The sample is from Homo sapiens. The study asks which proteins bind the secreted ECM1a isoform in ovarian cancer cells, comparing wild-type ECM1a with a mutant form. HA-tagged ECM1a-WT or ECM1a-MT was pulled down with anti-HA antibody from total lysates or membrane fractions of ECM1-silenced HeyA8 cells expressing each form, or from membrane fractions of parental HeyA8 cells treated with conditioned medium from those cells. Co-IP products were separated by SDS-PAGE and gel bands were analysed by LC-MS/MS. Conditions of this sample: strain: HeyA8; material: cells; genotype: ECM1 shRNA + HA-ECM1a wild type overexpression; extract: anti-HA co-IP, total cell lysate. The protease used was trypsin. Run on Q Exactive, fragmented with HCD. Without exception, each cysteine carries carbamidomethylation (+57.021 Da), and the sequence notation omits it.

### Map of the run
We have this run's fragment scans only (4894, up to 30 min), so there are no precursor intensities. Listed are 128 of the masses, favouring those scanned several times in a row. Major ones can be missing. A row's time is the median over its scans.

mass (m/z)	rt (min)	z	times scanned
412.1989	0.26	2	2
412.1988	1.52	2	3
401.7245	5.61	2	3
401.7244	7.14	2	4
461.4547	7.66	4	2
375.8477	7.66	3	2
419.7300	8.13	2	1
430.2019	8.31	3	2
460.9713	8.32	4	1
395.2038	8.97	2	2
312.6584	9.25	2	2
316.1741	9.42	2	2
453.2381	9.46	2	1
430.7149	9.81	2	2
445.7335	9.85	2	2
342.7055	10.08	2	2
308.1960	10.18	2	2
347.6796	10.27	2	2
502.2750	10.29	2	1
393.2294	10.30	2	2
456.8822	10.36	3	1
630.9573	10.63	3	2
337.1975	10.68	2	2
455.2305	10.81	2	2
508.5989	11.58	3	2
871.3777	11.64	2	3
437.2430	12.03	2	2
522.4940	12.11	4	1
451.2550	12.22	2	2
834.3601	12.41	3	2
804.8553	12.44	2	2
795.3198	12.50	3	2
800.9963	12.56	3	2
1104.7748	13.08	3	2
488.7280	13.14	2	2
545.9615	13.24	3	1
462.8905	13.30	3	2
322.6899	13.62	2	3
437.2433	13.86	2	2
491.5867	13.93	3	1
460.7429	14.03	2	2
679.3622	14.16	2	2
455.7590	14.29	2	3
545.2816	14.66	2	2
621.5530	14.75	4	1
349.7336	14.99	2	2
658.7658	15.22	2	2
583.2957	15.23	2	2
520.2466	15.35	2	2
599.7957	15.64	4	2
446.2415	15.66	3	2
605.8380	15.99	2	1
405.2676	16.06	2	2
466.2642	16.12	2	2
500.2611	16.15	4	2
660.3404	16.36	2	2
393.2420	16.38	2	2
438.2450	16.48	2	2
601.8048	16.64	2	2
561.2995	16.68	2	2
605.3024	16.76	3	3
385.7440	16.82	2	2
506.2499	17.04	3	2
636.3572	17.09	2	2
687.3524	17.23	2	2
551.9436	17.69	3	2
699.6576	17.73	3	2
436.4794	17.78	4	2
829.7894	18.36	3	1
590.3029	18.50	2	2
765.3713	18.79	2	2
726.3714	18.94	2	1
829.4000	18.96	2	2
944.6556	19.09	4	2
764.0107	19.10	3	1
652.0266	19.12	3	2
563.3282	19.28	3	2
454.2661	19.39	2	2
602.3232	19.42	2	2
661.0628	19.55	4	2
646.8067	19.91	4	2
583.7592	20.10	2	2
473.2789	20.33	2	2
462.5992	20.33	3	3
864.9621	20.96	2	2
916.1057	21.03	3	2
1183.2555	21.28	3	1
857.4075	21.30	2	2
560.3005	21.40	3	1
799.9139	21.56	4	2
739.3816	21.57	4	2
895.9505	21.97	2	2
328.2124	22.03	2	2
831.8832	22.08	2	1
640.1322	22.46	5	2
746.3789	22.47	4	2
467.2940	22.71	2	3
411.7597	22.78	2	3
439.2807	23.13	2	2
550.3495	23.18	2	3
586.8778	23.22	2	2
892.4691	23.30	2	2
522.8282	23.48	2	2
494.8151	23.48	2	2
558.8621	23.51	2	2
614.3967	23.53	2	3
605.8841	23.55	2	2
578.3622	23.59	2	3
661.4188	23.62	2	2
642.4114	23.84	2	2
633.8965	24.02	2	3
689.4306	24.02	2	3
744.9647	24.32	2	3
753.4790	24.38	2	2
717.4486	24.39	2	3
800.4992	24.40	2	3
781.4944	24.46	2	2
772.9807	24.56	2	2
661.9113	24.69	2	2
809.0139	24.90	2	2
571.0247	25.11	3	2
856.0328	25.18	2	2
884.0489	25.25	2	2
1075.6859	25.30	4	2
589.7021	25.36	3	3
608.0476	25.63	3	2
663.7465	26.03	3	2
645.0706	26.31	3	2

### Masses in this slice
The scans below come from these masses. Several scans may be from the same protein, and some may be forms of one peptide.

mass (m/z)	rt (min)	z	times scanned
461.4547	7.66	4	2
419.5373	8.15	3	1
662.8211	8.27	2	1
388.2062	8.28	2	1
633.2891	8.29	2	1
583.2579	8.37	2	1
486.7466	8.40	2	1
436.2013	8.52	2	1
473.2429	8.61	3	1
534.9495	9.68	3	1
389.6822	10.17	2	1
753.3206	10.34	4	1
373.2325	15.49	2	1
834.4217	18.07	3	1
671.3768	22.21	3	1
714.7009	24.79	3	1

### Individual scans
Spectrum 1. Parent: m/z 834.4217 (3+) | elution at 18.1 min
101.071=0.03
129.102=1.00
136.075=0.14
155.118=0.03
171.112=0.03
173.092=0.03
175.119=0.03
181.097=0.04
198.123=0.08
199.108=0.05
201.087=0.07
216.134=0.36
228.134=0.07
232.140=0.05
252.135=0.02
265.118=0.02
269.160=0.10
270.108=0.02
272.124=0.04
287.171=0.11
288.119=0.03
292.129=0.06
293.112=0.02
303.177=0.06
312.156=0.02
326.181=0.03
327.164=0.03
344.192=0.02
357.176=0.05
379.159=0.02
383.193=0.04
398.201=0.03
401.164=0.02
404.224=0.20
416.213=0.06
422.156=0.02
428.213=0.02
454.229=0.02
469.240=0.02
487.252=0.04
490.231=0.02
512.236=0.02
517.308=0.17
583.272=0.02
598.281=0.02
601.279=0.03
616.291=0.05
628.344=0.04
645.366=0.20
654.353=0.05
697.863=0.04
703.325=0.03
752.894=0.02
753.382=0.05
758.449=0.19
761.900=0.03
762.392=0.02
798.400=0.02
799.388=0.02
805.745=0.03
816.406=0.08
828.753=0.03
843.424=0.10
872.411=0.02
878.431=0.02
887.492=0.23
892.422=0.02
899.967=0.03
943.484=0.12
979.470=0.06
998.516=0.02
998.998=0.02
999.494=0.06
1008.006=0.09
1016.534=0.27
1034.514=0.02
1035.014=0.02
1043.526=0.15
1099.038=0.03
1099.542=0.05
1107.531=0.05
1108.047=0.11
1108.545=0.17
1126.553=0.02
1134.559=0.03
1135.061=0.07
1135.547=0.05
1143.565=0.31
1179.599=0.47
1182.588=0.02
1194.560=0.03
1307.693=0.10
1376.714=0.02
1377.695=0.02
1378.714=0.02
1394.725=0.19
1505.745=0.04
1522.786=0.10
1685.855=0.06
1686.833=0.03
Leading candidate: SKAEAESLYQSKYEELQITAGR
Match confidence: firm, 99%
Protein: Keratin, type II cytoskeletal 1 (KRT1, P04264) (or a close relative), a common contaminant
What each peak is:
101.071	imm(Q)
136.075	imm(Y)
173.092	TA internal
175.119	y1
198.123	b2-H2O
199.108	b2-NH3
201.087	AE internal
216.134	b2
232.140	y2
265.118	YE-CO internal
269.160	b3-H2O
270.108	AES-H2O internal
272.124	AEA internal
287.171	b3
288.119	AES internal
292.129	YQ internal
293.112	YE internal
303.177	y3
326.181	QSK-H2O internal
344.192	QSK internal
379.159	YQS internal
398.201	b4-H2O
401.164	AEAE internal
404.224	y4
416.213	b4
422.156	YEE internal
469.240	b5-H2O
487.252	b5
517.308	y5
598.281	b6-H2O
616.291	b6
628.344	y6-NH3
645.366	y6
654.353	y11++
697.863	y12++
703.325	b7
752.894	y13-H2O++
753.382	y13-NH3++
758.449	y7
761.900	y13++
798.400	b8-H2O
799.388	b8-NH3
816.406	b8
828.753	precursor-NH3+++
843.424	y14++
872.411	b15++
887.492	y8
899.967	y15++
943.484	y16++
979.470	b9
998.516	y9-H2O
998.998	y17-H2O++
1008.006	y17++
1016.534	y9
1034.514	y18-H2O++
1035.014	y18-NH3++
1043.526	y18++
1099.038	y19-H2O++
1099.542	y19-NH3++
1107.531	b10
1108.047	y19++
1108.545	y19++ M+1
1126.553	b20-H2O++
1134.559	y20-H2O++
1135.061	y20-NH3++
1143.565	y20++
1179.599	y10
1194.560	b11
1307.693	y11
1376.714	y12-H2O
1377.695	y12-NH3
1394.725	y12
1505.745	y13-NH3
1522.786	y13
1685.855	y14

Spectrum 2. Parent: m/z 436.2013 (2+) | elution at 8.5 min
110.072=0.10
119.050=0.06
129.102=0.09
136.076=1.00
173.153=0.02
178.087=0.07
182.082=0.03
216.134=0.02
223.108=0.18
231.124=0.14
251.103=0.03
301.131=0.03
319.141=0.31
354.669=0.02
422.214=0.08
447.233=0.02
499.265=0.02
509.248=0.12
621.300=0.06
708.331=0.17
Leading candidate: YSSSKHY
Match confidence: firm, 99%
Protein: Keratin, type I cytoskeletal 10 (KRT10, P13645) (or a close relative), a common contaminant
What each peak is:
110.072	imm(H)
136.076	imm(Y)
182.082	y1
216.134	SK internal
223.108	a2
251.103	b2
301.131	y2-H2O
319.141	y2
354.669	y6++
447.233	y3
621.300	y5
708.331	y6

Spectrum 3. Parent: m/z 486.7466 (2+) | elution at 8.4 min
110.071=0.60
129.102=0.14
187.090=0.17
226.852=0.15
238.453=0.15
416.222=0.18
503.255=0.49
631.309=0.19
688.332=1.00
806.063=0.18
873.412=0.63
Leading candidate: VGQGQSSGPR
Match confidence: firm, 99%
Protein: Filaggrin (FLG, P20930), a common contaminant
What each peak is:
129.102	a2
416.222	y4
503.255	y5
631.309	y6
688.332	y7
873.412	y9

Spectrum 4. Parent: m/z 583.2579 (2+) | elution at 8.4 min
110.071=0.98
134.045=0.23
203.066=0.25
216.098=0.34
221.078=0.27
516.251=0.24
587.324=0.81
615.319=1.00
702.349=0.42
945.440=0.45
Leading candidate: RQGSSVSQDSD
Match confidence: firm, 99%
Protein: Filaggrin (FLG, P20930), a common contaminant
What each peak is:
134.045	y1
203.066	y2-H2O
216.098	SQ internal
221.078	y2
516.251	b5
587.324	a6
615.319	b6
702.349	b7
945.440	b9

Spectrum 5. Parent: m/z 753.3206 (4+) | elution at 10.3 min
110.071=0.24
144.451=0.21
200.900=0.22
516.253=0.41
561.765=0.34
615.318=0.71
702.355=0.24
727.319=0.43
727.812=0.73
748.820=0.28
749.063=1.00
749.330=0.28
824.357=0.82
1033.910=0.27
Against scan 4, this peptide measures about 1844.75 Da heavier. Shared peaks include scan 4's b5, b6 and b7.
Leading candidate: RQGSSVSQDSDSEGHSEDSERWSGSASR
Match confidence: tentative, 60%
Protein: Filaggrin (FLG, P20930), a common contaminant, if the peptide is right
What each peak is:
110.071	imm(H)
516.253	b5
561.765	y10++
615.318	b6
702.355	b7
727.319	y13++
748.820	precursor-H2O++++
749.063	precursor-NH3++++
824.357	y15++

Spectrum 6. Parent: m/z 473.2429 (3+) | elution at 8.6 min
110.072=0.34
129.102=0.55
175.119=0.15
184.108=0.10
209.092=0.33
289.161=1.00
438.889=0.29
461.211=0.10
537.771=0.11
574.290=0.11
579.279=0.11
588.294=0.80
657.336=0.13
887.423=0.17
Leading candidate: NKTENTRLGDNR
Match confidence: firm, 99%
Protein: Filaggrin (FLG, P20930), a common contaminant
What each peak is:
175.119	y1
289.161	y2
461.211	y4
537.771	y9++
574.290	y5
579.279	y10-H2O++
588.294	y10++

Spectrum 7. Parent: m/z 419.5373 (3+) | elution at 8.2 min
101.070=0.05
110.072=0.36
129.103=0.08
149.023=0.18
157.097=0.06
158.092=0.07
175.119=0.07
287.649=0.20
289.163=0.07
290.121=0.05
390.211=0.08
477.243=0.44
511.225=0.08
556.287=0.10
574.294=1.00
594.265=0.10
Leading candidate: STHGQTAPSTGGR
Match confidence: firm, 99%
Protein: Filaggrin (FLG, P20930), a common contaminant
What each peak is:
101.070	imm(Q)
110.072	imm(H)
158.092	y1-NH3
175.119	y1
287.649	y6++
289.163	y3
390.211	y4
477.243	y5
511.225	b5
556.287	y6-H2O
574.294	y6
594.265	b6-H2O

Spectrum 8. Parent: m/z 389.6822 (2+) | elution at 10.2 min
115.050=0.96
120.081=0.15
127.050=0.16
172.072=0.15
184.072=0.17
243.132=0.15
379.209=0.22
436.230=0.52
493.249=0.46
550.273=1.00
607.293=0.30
Leading candidate: GGGGGGFNR
Match confidence: firm, 99%
Protein: H/ACA ribonucleoprotein complex subunit 1 (GAR1, Q9NY12)
What each peak is:
115.050	b2
120.081	imm(F)
172.072	b3
436.230	y3
493.249	y4
550.273	y5
607.293	y6

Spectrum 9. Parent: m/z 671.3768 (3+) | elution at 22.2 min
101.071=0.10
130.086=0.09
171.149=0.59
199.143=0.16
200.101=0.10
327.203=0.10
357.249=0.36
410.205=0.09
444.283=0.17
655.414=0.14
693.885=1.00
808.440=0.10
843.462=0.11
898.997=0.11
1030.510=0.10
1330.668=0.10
Leading candidate: VVQALDPFNSREVLSPLK
Match confidence: good, 90%
Protein: Protein POF1B (POF1B, Q8WVV4)
What each peak is:
101.071	imm(Q)
130.086	y1-NH3
171.149	a2
199.143	b2
200.101	QA internal
327.203	b3
357.249	y3
444.283	y4
693.885	y12++
843.462	y15++

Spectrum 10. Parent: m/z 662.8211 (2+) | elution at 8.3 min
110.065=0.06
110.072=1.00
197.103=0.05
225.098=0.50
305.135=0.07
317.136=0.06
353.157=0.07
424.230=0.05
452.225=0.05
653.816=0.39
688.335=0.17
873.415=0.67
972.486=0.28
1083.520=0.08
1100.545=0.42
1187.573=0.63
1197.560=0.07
Leading candidate: HSQVGQGQSSGPR
Match confidence: good, 90%
Protein: Filaggrin (FLG, P20930), a common contaminant
What each peak is:
110.072	imm(H)
197.103	a2
225.098	b2
353.157	b3
424.230	a4
452.225	b4
653.816	precursor-H2O++
688.335	y7
873.415	y9
972.486	y10
1083.520	y11-NH3
1100.545	y11
1187.573	y12

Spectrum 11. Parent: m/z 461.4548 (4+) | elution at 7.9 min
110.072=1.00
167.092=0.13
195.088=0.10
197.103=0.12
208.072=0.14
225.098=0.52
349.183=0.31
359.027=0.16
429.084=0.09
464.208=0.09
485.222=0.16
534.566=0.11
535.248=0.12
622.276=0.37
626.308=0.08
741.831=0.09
Leading candidate: SHHEDRAGHGHSADSSR
Match confidence: good, 90%
Protein: Filaggrin (FLG, P20930), a common contaminant
What each peak is:
110.072	imm(H)
167.092	GH-CO internal
195.088	GH internal
197.103	a2
225.098	b2
349.183	y3
464.208	y4
535.248	y5
622.276	y6

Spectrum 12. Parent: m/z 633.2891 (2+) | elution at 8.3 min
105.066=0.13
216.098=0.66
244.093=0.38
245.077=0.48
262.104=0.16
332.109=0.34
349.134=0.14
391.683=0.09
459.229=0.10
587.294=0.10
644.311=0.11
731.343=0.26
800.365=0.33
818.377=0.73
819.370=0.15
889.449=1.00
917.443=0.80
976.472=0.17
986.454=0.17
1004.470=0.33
Leading candidate: TSRNQGSSVSQD
Match confidence: firm, 99%
Protein: Filaggrin (FLG, P20930), a common contaminant
What each peak is:
216.098	SQ internal
244.093	y2-H2O
245.077	y2-NH3
262.104	y2
332.109	y3-NH3
349.134	y3
459.229	b4
587.294	b5
644.311	b6
731.343	b7
800.365	b8-H2O
818.377	b8
889.449	a9
917.443	b9
986.454	b10-H2O
1004.470	b10

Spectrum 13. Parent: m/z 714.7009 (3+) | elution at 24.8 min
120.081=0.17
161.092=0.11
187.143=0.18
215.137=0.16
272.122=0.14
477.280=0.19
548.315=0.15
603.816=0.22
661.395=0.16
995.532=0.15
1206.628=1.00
Leading candidate: TSTLESVAFPDWFIASSKR
Match confidence: tentative, 60%
Protein: Interleukin-36 gamma (IL36G, Q9NZH8), if the peptide is right
What each peak is:
120.081	imm(F)
161.092	a2
187.143	TL-CO internal
215.137	TL internal
272.122	b3-H2O
477.280	y4
548.315	y5
603.816	y10++
661.395	y6
1206.628	y10

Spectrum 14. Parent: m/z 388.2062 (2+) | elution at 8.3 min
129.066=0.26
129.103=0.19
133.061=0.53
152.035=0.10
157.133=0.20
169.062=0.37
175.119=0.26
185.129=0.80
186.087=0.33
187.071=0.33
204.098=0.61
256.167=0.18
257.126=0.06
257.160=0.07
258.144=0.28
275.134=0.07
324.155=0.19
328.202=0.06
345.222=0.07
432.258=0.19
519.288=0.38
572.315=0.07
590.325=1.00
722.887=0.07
Leading candidate: GQASSAVR
Match confidence: firm, 99%
Protein: Filaggrin (FLG, P20930), a common contaminant
What each peak is:
169.062	b2-NH3
175.119	y1
186.087	b2
257.126	b3
257.160	y2-NH3
258.144	SAV internal
345.222	y3
432.258	y4
519.288	y5
572.315	y6-H2O
590.325	y6

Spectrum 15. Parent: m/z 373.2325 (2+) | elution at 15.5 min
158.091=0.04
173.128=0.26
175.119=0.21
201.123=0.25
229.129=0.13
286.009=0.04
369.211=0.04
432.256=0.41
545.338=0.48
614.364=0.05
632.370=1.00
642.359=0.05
Leading candidate: ISISVAR
Match confidence: firm, 99%
Protein: Keratin, type II cytoskeletal 1 (KRT1, P04264) (or a close relative), a common contaminant
What each peak is:
158.091	y1-NH3
173.128	a2
175.119	y1
201.123	b2
229.129	y2-NH3
432.256	y4
545.338	y5
614.364	y6-H2O
632.370	y6

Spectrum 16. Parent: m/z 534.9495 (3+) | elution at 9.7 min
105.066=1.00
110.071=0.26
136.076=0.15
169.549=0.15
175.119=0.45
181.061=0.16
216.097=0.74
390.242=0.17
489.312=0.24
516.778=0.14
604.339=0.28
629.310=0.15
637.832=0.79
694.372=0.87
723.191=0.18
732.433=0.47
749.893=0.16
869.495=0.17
Leading candidate: SQLNQYHKDVSKR
Match confidence: firm, 99%
Protein: Protein POF1B (POF1B, Q8WVV4)
What each peak is:
110.071	imm(H)
136.076	imm(Y)
175.119	y1
216.097	b2
390.242	y3
489.312	y4
516.778	y8++
604.339	y5
637.832	y10++
694.372	y11++
732.433	y6
749.893	y12-NH3++
869.495	y7

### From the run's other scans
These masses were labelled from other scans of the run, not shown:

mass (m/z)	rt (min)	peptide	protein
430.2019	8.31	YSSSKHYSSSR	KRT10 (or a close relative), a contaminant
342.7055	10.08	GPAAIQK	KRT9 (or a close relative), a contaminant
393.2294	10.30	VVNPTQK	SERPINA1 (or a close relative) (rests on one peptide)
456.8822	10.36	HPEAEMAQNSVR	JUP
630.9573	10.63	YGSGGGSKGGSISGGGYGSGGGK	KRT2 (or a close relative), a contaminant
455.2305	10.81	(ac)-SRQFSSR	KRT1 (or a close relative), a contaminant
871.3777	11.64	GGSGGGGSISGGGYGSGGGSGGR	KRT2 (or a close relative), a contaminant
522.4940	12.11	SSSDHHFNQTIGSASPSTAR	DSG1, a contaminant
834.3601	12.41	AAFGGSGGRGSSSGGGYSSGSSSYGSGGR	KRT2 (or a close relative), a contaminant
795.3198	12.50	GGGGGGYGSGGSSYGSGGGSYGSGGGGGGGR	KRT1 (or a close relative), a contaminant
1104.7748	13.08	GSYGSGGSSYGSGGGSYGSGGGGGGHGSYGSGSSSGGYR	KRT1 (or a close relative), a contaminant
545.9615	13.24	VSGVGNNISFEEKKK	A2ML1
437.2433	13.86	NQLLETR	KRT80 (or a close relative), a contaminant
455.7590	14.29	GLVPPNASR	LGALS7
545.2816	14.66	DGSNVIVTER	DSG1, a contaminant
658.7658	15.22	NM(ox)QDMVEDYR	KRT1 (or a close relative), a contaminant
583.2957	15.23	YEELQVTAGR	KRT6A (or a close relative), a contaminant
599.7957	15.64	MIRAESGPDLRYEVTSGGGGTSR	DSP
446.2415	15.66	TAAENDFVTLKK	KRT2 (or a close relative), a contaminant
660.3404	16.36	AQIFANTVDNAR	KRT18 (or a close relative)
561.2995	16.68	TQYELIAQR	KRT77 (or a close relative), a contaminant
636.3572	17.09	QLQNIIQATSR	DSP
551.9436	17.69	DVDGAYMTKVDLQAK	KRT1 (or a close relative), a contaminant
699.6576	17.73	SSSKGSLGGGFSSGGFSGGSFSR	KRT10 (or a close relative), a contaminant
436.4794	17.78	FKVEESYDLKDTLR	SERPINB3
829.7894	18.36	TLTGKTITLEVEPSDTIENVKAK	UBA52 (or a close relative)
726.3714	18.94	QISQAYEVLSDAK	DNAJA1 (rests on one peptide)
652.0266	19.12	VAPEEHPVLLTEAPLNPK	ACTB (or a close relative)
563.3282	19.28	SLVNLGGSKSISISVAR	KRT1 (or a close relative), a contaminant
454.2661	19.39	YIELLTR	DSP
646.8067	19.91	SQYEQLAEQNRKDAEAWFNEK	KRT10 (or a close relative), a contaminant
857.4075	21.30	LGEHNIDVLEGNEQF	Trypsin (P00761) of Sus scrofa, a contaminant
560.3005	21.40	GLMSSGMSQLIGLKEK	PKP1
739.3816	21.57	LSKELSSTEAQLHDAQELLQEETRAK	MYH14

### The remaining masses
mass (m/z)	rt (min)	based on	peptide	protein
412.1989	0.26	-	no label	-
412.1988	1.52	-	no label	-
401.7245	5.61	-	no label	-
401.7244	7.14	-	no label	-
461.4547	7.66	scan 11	SHHEDRAGHGHSADSSR	FLG, a contaminant
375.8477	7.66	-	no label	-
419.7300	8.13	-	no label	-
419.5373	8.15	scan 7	STHGQTAPSTGGR	FLG, a contaminant
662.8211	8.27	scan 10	HSQVGQGQSSGPR	FLG, a contaminant
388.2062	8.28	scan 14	GQASSAVR	FLG, a contaminant
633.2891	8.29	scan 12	TSRNQGSSVSQD	FLG, a contaminant
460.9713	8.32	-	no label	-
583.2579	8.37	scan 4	RQGSSVSQDSD	FLG, a contaminant
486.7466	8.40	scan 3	VGQGQSSGPR	FLG, a contaminant
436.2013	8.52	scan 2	YSSSKHY	KRT10 (or a close relative), a contaminant
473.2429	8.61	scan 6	NKTENTRLGDNR	FLG, a contaminant
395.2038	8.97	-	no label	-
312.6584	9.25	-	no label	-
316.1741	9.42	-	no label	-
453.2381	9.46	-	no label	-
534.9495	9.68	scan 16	SQLNQYHKDVSKR	POF1B
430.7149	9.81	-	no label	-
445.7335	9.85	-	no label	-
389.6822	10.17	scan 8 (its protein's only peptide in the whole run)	GGGGGGFNR	GAR1 (rests on one peptide)
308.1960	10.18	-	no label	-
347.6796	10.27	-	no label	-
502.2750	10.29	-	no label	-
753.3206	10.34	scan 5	RQGSSVSQDSDSEGHSEDSERWSGSASR (uncertain)	FLG, a contaminant, if the peptide is right
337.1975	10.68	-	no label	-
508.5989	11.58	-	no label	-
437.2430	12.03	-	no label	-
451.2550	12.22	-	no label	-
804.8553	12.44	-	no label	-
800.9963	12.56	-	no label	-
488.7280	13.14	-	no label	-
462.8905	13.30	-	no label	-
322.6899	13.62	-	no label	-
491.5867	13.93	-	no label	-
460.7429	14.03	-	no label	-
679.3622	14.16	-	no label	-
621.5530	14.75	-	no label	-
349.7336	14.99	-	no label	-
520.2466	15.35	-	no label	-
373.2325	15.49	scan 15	ISISVAR	KRT1 (or a close relative), a contaminant
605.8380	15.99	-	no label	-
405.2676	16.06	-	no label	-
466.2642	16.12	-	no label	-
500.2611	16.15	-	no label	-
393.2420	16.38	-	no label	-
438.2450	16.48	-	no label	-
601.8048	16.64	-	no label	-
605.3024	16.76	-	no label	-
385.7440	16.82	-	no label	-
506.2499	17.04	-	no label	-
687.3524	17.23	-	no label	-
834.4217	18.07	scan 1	SKAEAESLYQSKYEELQITAGR	KRT1 (or a close relative), a contaminant
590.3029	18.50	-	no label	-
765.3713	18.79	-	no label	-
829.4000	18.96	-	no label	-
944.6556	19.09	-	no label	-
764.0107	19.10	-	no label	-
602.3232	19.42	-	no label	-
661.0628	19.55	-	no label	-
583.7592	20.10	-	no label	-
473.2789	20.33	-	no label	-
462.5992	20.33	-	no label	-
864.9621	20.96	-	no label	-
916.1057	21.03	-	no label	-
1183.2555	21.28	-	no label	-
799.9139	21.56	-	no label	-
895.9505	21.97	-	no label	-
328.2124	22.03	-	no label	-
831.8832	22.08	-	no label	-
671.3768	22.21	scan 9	VVQALDPFNSREVLSPLK	POF1B
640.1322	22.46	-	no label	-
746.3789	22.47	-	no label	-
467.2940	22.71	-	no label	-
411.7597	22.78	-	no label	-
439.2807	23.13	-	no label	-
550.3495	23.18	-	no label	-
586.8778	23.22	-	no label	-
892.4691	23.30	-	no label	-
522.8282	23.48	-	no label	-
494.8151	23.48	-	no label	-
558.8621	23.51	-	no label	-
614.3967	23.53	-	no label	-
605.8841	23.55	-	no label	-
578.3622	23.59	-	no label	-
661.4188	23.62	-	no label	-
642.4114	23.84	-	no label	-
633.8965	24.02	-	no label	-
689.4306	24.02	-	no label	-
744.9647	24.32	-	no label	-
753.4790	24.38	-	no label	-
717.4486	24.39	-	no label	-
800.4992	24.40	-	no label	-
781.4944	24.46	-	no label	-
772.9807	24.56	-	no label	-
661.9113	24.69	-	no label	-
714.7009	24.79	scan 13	TSTLESVAFPDWFIASSKR (uncertain)	IL36G, if the peptide is right
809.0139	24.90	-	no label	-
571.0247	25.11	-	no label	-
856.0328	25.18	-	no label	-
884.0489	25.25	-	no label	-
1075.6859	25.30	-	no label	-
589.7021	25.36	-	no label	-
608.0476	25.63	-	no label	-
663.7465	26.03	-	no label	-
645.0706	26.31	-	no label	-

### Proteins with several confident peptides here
- Scans 1 and 15: 2 peptides of Keratin, type II cytoskeletal 1 (KRT1, P04264), a common contaminant. These scans cover residues 76-82 and 365-386 of its 644 residues.
- Scans 3, 4, 6, 7, 10, 11, 12 and 14: 8 peptides of Filaggrin (FLG, P20930), a common contaminant. These scans cover residues 186-197, 600-624, 662-678, 728-735, 941-951 and 1453-1465 of its 4061 residues. Scan 5 may belong here too.
- Scans 9 and 16: 2 peptides of Protein POF1B (POF1B, Q8WVV4). These scans cover residues 62-79 and 480-492 of its 589 residues.